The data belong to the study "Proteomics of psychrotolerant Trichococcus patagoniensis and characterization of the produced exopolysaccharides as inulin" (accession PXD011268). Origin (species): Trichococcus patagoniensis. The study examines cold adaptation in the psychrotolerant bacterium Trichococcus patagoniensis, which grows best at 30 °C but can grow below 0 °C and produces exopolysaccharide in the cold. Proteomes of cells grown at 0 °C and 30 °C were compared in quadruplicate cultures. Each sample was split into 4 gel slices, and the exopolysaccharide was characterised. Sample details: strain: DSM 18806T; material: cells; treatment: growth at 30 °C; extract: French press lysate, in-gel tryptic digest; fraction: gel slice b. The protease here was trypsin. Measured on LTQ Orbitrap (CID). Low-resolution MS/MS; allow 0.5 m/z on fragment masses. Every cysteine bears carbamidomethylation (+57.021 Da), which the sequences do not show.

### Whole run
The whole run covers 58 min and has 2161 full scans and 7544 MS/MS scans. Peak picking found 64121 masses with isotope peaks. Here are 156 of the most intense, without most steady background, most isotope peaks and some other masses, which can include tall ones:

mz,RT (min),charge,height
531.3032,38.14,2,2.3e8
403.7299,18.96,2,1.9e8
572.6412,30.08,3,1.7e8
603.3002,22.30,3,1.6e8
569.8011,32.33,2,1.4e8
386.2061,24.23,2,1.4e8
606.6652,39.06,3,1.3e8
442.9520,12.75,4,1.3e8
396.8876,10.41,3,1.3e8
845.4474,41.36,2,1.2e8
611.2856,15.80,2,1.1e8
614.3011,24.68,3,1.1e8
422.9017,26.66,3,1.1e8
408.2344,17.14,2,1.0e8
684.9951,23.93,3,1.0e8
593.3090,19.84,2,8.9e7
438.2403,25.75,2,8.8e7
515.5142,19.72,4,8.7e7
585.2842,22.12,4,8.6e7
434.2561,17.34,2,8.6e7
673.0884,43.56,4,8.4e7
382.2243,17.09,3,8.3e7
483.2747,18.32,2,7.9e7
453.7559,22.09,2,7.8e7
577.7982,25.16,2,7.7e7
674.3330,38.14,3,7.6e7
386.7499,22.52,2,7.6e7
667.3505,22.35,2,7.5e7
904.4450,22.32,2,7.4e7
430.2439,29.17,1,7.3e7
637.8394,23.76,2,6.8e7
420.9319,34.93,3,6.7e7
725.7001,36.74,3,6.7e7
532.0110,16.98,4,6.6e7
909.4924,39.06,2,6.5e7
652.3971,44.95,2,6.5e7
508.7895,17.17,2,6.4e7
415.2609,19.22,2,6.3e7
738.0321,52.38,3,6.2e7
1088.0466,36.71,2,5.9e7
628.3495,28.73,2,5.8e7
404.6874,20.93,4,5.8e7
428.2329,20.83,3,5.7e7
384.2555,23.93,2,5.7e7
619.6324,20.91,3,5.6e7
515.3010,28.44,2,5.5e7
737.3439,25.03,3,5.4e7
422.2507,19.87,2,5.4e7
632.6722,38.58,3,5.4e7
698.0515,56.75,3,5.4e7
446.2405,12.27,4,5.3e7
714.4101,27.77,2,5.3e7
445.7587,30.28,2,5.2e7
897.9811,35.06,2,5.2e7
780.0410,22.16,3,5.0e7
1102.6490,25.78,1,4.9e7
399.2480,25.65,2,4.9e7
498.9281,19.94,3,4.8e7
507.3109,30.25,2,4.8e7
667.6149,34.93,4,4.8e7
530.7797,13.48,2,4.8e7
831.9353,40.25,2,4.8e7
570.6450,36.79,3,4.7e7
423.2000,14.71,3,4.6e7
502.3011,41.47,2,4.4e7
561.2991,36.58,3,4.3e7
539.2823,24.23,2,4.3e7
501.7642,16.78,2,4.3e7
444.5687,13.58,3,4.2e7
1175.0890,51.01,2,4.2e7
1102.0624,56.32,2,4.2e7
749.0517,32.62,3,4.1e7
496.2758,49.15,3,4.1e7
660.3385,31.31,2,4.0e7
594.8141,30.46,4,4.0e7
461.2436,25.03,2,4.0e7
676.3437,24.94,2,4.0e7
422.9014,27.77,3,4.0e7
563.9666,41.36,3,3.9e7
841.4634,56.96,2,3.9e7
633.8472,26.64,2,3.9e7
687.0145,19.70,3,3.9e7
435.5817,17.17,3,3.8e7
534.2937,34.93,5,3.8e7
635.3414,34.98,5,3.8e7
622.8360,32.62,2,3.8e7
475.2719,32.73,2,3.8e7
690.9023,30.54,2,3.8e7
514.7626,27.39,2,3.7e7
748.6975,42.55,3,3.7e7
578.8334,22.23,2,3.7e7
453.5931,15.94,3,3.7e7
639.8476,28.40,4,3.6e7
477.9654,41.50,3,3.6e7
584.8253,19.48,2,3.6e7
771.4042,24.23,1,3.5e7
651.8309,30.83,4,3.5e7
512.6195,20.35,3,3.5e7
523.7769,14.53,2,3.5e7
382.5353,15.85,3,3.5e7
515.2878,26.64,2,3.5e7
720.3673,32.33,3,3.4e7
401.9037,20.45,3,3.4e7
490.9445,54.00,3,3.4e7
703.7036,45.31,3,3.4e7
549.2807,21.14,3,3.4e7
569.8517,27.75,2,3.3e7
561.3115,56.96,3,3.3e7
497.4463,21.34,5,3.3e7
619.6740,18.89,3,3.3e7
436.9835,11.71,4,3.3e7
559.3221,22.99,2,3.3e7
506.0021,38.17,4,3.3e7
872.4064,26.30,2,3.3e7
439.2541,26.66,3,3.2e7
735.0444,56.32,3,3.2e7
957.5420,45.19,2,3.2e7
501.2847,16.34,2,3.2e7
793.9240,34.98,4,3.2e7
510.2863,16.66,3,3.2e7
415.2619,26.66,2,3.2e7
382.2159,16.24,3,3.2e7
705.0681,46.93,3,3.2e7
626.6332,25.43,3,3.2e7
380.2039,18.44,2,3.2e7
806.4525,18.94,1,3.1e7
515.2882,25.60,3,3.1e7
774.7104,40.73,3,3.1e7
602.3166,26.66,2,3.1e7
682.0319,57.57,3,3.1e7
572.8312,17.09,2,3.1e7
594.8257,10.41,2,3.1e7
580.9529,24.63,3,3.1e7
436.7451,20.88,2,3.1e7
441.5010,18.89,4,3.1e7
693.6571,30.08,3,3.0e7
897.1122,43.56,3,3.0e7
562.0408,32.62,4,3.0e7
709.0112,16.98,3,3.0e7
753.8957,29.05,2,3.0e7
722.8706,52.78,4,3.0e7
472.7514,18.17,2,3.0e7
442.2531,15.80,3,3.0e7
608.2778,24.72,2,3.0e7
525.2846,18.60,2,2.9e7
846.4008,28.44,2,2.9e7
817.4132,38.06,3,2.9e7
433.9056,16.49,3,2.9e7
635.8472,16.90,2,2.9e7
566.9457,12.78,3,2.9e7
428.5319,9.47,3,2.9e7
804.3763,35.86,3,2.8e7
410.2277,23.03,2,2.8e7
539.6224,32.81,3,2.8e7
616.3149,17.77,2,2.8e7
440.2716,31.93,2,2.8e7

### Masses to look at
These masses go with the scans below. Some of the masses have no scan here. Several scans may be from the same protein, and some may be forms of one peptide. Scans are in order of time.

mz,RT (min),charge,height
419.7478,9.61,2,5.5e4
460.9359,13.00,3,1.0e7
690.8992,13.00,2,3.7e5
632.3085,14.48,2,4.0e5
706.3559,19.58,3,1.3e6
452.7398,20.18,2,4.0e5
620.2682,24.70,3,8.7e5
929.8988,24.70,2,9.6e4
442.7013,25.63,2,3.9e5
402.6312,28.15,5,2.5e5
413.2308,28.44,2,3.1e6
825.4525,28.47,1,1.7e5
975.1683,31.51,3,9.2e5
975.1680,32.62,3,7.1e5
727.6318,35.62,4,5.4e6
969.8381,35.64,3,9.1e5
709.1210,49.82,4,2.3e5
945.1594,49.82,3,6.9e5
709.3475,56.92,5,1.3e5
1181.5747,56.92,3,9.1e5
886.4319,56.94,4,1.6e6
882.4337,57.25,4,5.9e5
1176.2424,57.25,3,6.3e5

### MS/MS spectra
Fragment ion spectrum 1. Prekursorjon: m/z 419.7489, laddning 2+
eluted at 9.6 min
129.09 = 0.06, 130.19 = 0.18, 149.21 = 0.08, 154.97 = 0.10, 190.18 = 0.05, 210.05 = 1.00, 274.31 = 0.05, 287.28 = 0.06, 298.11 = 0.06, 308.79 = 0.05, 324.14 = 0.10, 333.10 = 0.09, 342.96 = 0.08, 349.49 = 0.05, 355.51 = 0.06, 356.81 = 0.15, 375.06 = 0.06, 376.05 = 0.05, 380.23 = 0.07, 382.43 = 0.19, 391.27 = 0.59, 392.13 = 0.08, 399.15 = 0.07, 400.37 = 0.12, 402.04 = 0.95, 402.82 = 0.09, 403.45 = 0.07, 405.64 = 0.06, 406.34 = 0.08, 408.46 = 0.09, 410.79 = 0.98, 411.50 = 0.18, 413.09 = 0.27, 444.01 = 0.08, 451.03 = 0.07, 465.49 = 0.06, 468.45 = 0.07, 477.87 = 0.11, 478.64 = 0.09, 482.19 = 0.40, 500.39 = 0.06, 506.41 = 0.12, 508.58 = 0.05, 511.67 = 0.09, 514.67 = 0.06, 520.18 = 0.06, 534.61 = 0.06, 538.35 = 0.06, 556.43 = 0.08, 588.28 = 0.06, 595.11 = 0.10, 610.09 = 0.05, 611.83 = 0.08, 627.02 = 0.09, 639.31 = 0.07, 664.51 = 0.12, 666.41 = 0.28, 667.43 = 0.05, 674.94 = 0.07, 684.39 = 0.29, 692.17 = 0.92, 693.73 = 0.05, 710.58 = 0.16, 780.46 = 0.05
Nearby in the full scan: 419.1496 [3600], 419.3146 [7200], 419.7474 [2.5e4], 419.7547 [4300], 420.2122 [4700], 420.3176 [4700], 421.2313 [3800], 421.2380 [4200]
Peptide call: no peptide assigned

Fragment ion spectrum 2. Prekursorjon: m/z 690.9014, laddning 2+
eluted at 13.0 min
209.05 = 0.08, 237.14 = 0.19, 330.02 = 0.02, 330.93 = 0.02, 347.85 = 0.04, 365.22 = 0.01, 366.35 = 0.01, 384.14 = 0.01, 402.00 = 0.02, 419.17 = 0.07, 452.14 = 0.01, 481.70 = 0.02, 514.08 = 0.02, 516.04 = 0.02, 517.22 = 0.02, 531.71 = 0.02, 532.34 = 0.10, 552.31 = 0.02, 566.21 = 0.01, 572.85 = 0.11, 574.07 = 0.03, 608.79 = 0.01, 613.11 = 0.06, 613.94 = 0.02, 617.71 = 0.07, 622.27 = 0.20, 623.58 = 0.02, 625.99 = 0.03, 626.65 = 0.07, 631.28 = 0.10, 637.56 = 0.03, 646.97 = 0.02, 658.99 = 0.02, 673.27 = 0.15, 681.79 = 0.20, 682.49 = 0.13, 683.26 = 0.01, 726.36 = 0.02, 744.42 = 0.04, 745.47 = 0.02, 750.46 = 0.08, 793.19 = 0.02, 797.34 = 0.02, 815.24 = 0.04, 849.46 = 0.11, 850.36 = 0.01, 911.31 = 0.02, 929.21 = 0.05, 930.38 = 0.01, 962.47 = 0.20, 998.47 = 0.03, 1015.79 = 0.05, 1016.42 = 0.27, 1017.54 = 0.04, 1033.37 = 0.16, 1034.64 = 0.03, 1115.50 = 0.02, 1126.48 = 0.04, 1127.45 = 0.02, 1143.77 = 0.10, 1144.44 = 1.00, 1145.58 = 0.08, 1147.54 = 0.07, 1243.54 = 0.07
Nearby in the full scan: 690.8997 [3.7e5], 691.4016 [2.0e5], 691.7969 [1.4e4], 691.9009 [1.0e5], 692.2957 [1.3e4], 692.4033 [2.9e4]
Peptide call: HVKSNAIVLANSK
Confidence: 0.99
Fragment annotation:
| m/z | ion |
|---|---|
| 1144.44 | y11 |
| 1016.42 | y10 |
| 962.47 | b9 |
| 681.79 | precursor-H2O 2+ |
| 622.27 | y12 2+ |
| 237.14 | b2 |
| 1033.37 | b10 |
| 849.46 | b8 |
| 572.85 | y11 2+ |
| 631.28 | y6 |
| 532.34 | y5 |
| 750.46 | b7 |
| 209.05 | a2 |
| 1145.58 | y11 isotope |
| 1243.54 | y12 |
| 419.17 | y4 |
| 1147.54 | b11 |
| 815.24 | y8 |
| 1017.54 | y10 isotope |
| 1126.48 | y11-H2O |
| 744.42 | y7 |
| 998.47 | y10-H2O |
| 330.02 | y3-H2O |
| 797.34 | y8-H2O |
| 514.08 | y5-H2O |
| 745.47 | y7 isotope |
| 850.36 | b8 isotope |

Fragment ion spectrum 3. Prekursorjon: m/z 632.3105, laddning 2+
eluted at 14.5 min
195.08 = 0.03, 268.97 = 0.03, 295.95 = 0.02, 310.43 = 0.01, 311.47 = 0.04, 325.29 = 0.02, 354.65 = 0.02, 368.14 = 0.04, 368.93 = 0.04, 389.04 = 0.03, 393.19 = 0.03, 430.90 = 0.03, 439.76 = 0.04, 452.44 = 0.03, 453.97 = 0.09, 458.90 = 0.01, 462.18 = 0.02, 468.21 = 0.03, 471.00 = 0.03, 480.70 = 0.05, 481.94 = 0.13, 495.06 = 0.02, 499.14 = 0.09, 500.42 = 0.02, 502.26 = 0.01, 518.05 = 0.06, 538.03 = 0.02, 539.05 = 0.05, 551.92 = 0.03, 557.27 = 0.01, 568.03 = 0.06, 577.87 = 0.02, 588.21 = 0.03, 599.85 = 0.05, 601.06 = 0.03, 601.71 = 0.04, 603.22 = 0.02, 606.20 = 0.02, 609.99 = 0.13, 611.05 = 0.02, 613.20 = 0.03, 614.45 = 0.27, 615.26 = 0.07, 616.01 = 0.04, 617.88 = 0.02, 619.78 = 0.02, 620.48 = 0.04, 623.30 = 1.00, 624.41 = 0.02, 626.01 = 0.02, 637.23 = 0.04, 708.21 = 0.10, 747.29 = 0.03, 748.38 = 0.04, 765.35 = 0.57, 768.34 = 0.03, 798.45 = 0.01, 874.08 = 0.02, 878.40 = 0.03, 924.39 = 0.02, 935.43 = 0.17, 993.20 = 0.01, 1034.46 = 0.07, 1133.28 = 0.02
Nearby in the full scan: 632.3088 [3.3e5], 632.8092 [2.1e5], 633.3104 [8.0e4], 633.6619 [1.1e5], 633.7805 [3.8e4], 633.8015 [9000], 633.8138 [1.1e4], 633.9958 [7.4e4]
Peptide call: QTVGIGAGQM[Dioxidation]NR
Confidence: 0.85
Fragment annotation:
| m/z | ion |
|---|---|
| 623.30 | precursor-H2O 2+ |
| 765.35 | y7 |
| 935.43 | y9 |
| 708.21 | y6 |
| 499.14 | b5 |
| 1034.46 | y10 |
| 637.23 | y5 |
| 368.14 | b4-H2O |
| 439.76 | y8 2+ |
| 878.40 | y8 |
| 468.21 | y9 2+ |
| 747.29 | y7-H2O |

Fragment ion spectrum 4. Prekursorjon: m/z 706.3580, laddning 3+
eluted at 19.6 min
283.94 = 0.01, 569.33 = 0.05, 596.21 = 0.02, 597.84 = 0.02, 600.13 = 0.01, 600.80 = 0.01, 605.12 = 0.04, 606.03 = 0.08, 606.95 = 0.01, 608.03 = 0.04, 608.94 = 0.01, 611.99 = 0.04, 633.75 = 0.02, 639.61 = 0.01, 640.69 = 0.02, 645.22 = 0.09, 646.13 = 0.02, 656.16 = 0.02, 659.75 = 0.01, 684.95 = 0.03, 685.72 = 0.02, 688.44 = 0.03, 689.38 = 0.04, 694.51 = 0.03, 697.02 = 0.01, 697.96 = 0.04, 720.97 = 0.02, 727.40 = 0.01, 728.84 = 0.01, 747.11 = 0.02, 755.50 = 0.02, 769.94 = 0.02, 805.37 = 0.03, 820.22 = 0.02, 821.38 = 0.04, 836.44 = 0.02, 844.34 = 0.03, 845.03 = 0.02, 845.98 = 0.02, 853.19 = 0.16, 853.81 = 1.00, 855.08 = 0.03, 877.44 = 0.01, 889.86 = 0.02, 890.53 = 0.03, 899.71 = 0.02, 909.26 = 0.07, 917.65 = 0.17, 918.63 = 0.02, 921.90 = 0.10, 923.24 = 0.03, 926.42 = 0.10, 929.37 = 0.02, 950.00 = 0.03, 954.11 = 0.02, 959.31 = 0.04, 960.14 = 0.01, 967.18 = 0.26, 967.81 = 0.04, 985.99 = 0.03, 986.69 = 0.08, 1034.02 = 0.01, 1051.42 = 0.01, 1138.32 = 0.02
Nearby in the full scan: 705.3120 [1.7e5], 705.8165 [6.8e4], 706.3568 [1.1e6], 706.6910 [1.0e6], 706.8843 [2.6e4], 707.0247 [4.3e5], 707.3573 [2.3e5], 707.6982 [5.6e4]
Peptide call: AIVQPGGSIKDQDSIEM[Oxidation]ANK
Confidence: 0.99
Fragment annotation:
| m/z | ion |
|---|---|
| 853.81 | y16 2+ |
| 967.18 | y18 2+ |
| 917.65 | y17 2+ |
| 645.22 | y18 3+ |
| 923.24 | y8 |
| 985.99 | b19 2+ |
| 755.50 | b15 2+ |

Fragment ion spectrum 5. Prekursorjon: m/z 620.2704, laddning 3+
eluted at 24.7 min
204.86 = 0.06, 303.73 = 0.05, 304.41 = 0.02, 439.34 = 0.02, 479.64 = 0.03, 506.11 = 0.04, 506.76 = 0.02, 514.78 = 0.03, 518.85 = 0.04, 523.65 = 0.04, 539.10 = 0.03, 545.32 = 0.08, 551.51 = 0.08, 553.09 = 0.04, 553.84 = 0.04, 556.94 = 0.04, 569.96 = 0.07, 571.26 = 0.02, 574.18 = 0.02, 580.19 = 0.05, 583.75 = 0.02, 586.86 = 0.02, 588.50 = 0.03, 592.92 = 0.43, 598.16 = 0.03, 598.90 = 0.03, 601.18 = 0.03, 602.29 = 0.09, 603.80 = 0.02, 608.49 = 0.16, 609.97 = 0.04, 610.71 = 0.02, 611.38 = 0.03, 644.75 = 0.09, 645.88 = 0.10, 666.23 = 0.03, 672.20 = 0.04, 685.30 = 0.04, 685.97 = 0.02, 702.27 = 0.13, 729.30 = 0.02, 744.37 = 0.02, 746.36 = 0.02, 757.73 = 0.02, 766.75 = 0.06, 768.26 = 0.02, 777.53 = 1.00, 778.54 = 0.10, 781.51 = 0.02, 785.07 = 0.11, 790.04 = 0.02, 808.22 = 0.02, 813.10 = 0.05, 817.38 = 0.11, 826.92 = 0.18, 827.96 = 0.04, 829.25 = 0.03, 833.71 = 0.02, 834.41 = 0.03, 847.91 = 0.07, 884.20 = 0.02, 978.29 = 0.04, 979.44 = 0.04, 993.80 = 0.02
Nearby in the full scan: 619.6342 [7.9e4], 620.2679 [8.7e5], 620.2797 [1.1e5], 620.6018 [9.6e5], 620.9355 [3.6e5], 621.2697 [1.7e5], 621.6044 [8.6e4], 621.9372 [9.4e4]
Peptide call: QPTEDEM[Oxidation]KAM[Oxidation]DFAWK
Confidence: 0.99
Fragment annotation:
| m/z | ion |
|---|---|
| 702.27 | y11 2+ |
| 817.38 | y13 2+ |
| 645.88 | b11-H2O 2+ |
| 644.75 | y10 2+ |
| 551.51 | y4 |
| 666.23 | y5 |
| 571.26 | b5 |
| 506.76 | y8 2+ |

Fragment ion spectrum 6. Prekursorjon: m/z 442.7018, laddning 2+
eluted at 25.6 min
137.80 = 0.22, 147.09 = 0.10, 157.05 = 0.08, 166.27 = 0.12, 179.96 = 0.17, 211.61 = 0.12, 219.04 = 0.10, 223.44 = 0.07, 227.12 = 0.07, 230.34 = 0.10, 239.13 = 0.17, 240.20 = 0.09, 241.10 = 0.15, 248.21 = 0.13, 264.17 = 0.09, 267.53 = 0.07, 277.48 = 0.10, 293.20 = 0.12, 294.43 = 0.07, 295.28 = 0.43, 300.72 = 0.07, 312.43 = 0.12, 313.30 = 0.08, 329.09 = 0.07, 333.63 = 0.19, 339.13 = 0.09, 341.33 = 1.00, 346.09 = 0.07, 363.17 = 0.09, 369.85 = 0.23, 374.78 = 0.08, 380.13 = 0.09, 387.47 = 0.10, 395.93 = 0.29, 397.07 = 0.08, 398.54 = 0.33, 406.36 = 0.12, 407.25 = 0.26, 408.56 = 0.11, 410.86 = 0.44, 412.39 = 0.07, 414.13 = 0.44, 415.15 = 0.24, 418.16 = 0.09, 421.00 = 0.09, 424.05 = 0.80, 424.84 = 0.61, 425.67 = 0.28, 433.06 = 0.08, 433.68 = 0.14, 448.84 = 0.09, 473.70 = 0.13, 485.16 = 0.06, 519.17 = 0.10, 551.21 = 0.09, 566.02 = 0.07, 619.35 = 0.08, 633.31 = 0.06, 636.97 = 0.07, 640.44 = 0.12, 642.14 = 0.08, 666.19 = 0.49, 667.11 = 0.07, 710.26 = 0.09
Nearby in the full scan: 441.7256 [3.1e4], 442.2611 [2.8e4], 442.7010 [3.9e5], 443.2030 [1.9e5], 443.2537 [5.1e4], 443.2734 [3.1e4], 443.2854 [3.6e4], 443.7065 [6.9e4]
Peptide call: AM[Oxidation]DFAWK
Confidence: 0.90
Fragment annotation:
| m/z | ion |
|---|---|
| 666.19 | y5 |
| 407.25 | y6 2+ |
| 433.68 | precursor-H2O 2+ |
| 147.09 | y1 |
| 219.04 | b2 |
| 551.21 | y4 |
| 667.11 | y5 isotope |

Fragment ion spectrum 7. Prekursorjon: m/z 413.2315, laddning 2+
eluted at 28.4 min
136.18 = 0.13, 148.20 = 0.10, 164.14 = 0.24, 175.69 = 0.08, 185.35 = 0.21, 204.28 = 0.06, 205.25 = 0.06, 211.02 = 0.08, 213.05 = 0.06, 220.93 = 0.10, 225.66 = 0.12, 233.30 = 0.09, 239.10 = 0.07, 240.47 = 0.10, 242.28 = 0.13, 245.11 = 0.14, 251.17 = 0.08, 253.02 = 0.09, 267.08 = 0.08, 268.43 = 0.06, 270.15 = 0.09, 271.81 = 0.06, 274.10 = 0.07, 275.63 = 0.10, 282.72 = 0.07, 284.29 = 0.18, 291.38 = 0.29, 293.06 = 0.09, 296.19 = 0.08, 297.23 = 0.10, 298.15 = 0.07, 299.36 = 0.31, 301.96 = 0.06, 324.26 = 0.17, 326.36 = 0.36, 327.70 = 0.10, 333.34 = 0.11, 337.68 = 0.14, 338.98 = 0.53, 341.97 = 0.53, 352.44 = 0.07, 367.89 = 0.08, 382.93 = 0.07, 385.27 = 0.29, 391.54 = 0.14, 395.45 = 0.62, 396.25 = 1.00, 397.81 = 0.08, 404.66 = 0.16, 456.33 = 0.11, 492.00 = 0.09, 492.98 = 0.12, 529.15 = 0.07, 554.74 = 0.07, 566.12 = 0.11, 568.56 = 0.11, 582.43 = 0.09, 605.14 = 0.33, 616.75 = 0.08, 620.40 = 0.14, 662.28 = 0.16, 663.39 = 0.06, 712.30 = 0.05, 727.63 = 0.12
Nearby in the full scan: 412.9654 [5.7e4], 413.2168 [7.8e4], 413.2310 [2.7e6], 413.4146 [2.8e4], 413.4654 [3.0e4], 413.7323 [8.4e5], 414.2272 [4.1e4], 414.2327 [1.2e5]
Peptide call: YGITMLK
Confidence: 0.90
Fragment annotation:
| m/z | ion |
|---|---|
| 605.14 | y5 |
| 662.28 | y6 |
| 566.12 | b5 |
| 220.93 | b2 |
| 663.39 | y6 isotope |

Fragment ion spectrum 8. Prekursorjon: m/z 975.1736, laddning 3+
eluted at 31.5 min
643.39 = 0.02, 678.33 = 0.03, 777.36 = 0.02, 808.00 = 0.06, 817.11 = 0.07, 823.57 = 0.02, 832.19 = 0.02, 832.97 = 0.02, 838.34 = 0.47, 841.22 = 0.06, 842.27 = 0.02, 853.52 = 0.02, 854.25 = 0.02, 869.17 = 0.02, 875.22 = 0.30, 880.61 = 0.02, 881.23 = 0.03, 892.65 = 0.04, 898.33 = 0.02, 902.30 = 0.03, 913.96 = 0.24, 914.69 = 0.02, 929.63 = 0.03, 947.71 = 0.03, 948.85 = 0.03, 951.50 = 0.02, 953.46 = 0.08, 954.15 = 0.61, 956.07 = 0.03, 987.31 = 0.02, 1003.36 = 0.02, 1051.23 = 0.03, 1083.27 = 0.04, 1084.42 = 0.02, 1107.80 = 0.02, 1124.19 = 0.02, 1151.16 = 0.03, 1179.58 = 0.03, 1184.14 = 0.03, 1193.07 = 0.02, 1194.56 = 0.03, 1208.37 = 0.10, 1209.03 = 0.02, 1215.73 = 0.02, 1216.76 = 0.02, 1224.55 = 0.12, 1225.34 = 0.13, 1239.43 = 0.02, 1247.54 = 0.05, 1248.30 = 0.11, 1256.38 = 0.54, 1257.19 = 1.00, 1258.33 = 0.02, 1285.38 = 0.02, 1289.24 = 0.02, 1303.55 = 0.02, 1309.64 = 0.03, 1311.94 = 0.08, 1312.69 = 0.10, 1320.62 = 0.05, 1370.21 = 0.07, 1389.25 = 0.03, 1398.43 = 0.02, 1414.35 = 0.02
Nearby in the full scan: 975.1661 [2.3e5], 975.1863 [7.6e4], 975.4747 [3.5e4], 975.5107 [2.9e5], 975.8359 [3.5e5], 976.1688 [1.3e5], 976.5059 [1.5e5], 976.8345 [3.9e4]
Relative to scan 4, the neutral mass is about 806.45 Da heavier. Shifted by that mass, divided by the ion's charge: scan 4's b19 2+ to 1389.25 (b26 2+ here), y17 2+ to 1320.62 (y24 2+ here), y18 2+ to 1370.21 (y25 2+ here), y18 3+ to 913.96 (y25 3+ here).
Peptide call: AIVQPGGSIKDQDSIEMANKYGITM[Oxidation]LK
Confidence: 0.65
Could also be: AIVQPGGSIKDQDSIEM[Oxidation]ANKYGITMLK - 0.35
Fragment annotation for the leading candidate:
| m/z | ion |
|---|---|
| 1256.38 | y23 2+ |
| 838.34 | y23 3+ |
| 913.96 | y25 3+ |
| 1248.30 | y23-NH3 2+ |
| 1208.37 | y22 2+ or b23 2+ |
| 1370.21 | y25 2+ |
| 841.22 | y7 |
| 808.00 | y14 2+ |
| 1320.62 | y24 2+ |
| 678.33 | y6 |
| 1194.56 | b12 |
| 1309.64 | b13 |
| 1389.25 | b26 2+ |
| 1179.58 | y21 2+ |
| 1151.16 | y20 2+ |
| 929.63 | y16 2+ |
| 842.27 | y7 isotope |

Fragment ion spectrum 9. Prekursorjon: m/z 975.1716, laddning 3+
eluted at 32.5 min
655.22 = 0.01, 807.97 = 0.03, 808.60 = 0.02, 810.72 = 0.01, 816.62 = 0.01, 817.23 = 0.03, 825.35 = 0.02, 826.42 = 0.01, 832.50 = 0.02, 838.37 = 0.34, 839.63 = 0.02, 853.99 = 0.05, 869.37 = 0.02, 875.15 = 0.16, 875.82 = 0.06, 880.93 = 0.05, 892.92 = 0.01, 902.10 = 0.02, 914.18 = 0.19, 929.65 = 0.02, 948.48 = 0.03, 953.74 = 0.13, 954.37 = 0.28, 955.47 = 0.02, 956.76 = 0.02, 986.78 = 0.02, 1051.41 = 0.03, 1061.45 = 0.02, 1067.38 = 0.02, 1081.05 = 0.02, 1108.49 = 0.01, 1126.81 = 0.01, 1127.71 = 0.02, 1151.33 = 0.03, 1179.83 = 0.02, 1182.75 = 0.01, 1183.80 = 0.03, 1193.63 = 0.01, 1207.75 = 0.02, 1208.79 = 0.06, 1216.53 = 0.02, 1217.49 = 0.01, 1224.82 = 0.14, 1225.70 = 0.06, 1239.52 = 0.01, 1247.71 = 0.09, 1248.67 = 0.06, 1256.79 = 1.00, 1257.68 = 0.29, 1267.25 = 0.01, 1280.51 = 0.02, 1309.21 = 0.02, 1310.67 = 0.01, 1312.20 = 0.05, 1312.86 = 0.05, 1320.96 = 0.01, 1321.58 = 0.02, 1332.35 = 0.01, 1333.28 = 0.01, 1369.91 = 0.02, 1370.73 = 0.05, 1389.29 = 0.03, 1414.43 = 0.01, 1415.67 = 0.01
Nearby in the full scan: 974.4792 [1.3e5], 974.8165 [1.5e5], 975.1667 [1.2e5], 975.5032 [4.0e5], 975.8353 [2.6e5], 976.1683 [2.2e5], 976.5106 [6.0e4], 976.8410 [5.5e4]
Compared with scan 4, this peptide measures about 806.44 Da heavier. Moved by the same mass, divided by the ion's charge: that scan's b19 2+ to 1389.29 (b26 2+ here), y16 2+ to 1256.79 (y23 2+ here), y18 3+ to 914.18 (y25 3+ here).
Peptide call: AIVQPGGSIKDQDSIEM[Oxidation]ANKYGITMLK
Confidence: 0.95
Fragment annotation:
| m/z | ion |
|---|---|
| 1256.79 | y23 2+ |
| 838.37 | y23 3+ |
| 914.18 | y25 3+ |
| 875.15 | y24-H2O 3+ or y24-NH3 3+ |
| 953.74 | y8 |
| 1247.71 | y23-H2O 2+ |
| 880.93 | y24 3+ |
| 1389.29 | b26 2+ |
| 807.97 | y14 2+ |
| 1179.83 | y21 2+ |
| 1216.53 | b23 2+ |

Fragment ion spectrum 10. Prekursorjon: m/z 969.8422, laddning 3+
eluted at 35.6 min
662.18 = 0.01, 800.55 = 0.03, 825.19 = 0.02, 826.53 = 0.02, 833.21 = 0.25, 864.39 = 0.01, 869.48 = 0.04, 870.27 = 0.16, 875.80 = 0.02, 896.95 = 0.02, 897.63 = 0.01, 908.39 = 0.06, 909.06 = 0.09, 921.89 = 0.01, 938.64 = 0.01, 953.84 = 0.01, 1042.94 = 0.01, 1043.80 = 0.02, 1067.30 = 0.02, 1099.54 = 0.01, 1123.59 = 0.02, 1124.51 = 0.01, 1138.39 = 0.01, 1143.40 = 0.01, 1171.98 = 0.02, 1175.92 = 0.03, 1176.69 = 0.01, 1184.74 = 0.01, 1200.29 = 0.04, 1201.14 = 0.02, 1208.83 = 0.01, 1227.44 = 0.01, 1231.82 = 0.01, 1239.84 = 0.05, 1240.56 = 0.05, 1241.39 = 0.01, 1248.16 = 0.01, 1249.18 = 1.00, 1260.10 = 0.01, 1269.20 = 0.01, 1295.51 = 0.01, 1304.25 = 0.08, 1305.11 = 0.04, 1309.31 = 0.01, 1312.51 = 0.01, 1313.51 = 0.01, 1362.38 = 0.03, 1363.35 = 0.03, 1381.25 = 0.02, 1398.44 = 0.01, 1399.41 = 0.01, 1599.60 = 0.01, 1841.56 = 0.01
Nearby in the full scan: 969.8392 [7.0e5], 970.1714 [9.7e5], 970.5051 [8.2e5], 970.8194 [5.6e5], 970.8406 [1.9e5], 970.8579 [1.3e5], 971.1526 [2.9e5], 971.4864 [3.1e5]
Peptide call: AIVQPGGSIKDQDSIEMANKYGITMLK
Confidence: 0.90
Fragment annotation:
| m/z | ion |
|---|---|
| 833.21 | y23 3+ |
| 1239.84 | y23-H2O 2+ |
| 1362.38 | y25 2+ |
| 1171.98 | y21 2+ |

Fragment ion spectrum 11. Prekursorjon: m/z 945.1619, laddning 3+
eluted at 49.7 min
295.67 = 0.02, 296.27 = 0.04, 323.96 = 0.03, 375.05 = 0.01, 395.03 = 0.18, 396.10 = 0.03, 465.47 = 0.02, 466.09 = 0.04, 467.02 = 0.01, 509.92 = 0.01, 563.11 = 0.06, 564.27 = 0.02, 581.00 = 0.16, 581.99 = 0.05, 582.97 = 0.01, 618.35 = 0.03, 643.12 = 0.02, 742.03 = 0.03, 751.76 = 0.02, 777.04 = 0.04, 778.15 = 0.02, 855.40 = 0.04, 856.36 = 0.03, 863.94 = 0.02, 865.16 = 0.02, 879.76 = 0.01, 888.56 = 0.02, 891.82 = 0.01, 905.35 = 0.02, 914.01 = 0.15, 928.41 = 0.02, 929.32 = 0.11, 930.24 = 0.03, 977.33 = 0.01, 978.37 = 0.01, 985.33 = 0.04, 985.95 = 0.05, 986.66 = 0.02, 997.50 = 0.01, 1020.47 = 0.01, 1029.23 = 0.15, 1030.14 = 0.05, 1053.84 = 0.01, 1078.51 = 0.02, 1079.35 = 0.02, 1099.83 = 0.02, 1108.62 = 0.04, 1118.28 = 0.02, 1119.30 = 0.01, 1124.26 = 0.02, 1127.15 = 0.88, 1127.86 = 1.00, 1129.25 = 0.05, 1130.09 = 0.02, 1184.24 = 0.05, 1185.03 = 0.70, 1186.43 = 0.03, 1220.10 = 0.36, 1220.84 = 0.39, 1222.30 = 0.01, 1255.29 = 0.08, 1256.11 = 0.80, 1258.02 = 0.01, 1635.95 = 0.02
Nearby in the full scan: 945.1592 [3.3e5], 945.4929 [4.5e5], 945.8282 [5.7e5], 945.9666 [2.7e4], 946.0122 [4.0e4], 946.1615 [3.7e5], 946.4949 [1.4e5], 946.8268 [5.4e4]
Peptide call: CYAADPVSIFGGIVVANRPLDVATAEK
Confidence: 0.99
Fragment annotation:
| m/z | ion |
|---|---|
| 1127.15 | y22 2+ |
| 1256.11 | y25 2+ |
| 1185.03 | y23 2+ |
| 1220.10 | y24 2+ |
| 395.03 | b3 |
| 581.00 | b5 |
| 1029.23 | y20 2+ |
| 929.32 | y18 2+ |
| 563.11 | b5-H2O |
| 581.99 | b5 isotope |
| 466.09 | b4 |
| 1108.62 | b21 2+ |
| 777.04 | b7 |
| 855.40 | y17 2+ |
| 618.35 | y6 |
| 742.03 | y14 2+ |
| 323.96 | b2 |
| 396.10 | b3 isotope |
| 564.27 | b5-H2O isotope |
| 1078.51 | y21 2+ |
| 778.15 | b7 isotope |
| 467.02 | b4 isotope |

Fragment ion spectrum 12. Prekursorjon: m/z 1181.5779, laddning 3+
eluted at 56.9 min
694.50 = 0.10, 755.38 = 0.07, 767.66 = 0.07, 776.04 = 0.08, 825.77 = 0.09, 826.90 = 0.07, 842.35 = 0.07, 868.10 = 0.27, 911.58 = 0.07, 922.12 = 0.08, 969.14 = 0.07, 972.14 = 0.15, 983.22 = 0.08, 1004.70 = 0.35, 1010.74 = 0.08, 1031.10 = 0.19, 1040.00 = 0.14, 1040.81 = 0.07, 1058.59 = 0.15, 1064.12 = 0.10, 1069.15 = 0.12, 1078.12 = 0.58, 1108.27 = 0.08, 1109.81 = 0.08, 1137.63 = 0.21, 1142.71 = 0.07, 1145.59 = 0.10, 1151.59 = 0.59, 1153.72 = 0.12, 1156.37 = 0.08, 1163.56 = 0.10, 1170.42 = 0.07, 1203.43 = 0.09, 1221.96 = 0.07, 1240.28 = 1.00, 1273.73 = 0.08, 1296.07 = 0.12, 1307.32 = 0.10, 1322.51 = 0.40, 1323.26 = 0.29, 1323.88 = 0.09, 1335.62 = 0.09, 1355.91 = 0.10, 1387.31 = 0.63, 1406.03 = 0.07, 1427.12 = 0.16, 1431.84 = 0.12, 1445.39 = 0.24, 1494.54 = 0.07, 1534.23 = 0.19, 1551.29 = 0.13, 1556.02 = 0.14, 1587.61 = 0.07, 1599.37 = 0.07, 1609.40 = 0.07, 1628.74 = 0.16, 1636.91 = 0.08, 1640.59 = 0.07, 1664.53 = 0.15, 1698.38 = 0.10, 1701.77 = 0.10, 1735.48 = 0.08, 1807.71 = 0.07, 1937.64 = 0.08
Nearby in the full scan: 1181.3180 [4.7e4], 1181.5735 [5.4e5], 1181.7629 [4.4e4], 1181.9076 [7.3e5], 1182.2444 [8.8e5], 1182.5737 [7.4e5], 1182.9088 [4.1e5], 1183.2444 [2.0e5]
Peptide call: IAIEQAEAANAIEGAVLASDAFFPM[Oxidation]NDSVEYAAK
Confidence: 0.90
Fragment annotation:
| m/z | ion |
|---|---|
| 1240.28 | y11 |
| 1387.31 | y12 |
| 1151.59 | b23 2+ |
| 1078.12 | b22 2+ |
| 1322.51 | b26-H2O 2+ or b26-NH3 2+ |
| 1004.70 | b21 2+ |
| 1323.26 | y25 2+ |
| 868.10 | b18 2+ |
| 1534.23 | y13 |
| 1664.53 | b17 |
| 1431.84 | b28 2+ |
| 1698.38 | b33 2+ |
| 1307.32 | b13-NH3 |
| 1937.64 | b20 |
| 1109.81 | y21 2+ |
| 1273.73 | b25 2+ |
| 1735.48 | b18 |
| 983.22 | a10 |
| 1494.54 | y29 2+ |
| 969.14 | b20 2+ |
| 1807.71 | y16 |
| 911.58 | b19 2+ |
| 767.66 | y13 2+ |
| 1587.61 | y14-H2O |
| 1221.96 | y23-H2O 2+ |

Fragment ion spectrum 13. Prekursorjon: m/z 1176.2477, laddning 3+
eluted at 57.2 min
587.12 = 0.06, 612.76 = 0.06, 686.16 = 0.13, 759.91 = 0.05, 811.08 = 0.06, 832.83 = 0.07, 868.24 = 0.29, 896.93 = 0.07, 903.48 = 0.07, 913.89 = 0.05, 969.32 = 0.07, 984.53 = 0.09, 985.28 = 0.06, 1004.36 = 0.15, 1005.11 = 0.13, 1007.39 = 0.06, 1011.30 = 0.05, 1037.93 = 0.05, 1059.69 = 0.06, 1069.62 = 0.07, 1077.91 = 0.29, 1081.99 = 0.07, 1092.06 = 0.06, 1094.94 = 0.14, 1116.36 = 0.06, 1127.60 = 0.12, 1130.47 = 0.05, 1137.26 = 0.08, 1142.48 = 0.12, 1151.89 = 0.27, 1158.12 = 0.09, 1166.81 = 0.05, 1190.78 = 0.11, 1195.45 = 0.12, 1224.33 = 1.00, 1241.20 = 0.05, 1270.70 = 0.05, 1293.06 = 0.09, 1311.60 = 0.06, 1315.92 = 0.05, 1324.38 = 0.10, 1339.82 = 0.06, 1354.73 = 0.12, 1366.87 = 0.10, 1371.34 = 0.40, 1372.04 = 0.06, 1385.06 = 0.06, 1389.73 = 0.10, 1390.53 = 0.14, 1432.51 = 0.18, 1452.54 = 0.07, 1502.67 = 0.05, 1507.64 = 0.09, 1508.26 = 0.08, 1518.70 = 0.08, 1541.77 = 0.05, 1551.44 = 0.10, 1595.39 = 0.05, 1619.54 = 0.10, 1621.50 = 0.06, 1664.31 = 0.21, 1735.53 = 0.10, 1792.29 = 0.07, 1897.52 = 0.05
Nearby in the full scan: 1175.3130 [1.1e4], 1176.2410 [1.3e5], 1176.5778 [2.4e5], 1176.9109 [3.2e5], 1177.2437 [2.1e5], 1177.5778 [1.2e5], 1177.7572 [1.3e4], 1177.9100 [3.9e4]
Compared with scan 12, this peptide measures about 15.99 Da lighter. The peaks in common include scan 12's b18, b18 2+, b20 2+, b21 2+ and b23 2+. Shifted by that mass: that scan's y11 to 1224.33, y12 to 1371.34.
Peptide call: IAIEQAEAANAIEGAVLASDAFFPMNDSVEYAAK
Confidence: 0.90
Fragment annotation:
| m/z | ion |
|---|---|
| 1224.33 | y11 |
| 1371.34 | y12 |
| 868.24 | b18 2+ |
| 1151.89 | b23 2+ |
| 1005.11 | b21 2+ |
| 686.16 | y12 2+ |
| 1195.45 | b12 |
| 1324.38 | b13 |
| 1551.44 | b16 |
| 1735.53 | b18 |
| 1619.54 | b31 2+ |
| 969.32 | b20 2+ |
| 832.83 | b17 2+ |
| 1452.54 | b15 |
| 612.76 | y11 2+ |
| 1037.93 | y19 2+ |
| 1011.30 | b10 |

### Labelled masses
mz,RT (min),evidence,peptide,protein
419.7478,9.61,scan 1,unassigned,-
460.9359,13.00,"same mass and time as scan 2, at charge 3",HVKSNAIVLANSK,purH
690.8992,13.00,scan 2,HVKSNAIVLANSK,purH
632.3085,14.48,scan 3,QTVGIGAGQM[Dioxidation]NR,purH
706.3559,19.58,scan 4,AIVQPGGSIKDQDSIEM[Oxidation]ANK,purH
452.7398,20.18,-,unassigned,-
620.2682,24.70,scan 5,QPTEDEM[Oxidation]KAM[Oxidation]DFAWK,purH
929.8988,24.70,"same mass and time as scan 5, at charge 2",QPTEDEM[Oxidation]KAM[Oxidation]DFAWK,purH
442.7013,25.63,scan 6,AM[Oxidation]DFAWK,purH
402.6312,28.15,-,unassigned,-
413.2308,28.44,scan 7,YGITMLK,purH
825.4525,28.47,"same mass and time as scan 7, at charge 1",YGITMLK,purH
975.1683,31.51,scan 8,AIVQPGGSIKDQDSIEMANKYGITM[Oxidation]LK (site uncertain),purH
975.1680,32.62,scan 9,AIVQPGGSIKDQDSIEM[Oxidation]ANKYGITMLK,purH
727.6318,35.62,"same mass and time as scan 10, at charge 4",AIVQPGGSIKDQDSIEMANKYGITMLK,purH
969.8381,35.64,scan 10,AIVQPGGSIKDQDSIEMANKYGITMLK,purH
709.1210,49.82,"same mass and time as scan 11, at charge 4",CYAADPVSIFGGIVVANRPLDVATAEK,purH
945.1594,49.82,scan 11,CYAADPVSIFGGIVVANRPLDVATAEK,purH
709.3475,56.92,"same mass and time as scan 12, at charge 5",IAIEQAEAANAIEGAVLASDAFFPM[Oxidation]NDSVEYAAK,purH
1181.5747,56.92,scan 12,IAIEQAEAANAIEGAVLASDAFFPM[Oxidation]NDSVEYAAK,purH
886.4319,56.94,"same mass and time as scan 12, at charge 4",IAIEQAEAANAIEGAVLASDAFFPM[Oxidation]NDSVEYAAK,purH
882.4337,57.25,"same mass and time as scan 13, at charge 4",IAIEQAEAANAIEGAVLASDAFFPMNDSVEYAAK,purH
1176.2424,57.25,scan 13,IAIEQAEAANAIEGAVLASDAFFPMNDSVEYAAK,purH

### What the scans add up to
- Scans 2, 3, 4, 5, 6, 7, 8, 9, 10, 11, 12 and 13: 9 peptides of Bifunctional purine biosynthesis protein PurH (purH, A0A2T5III6). These scans cover residues 292-318, 393-407, 411-435, 441-474 and 479-505 of its 513 residues.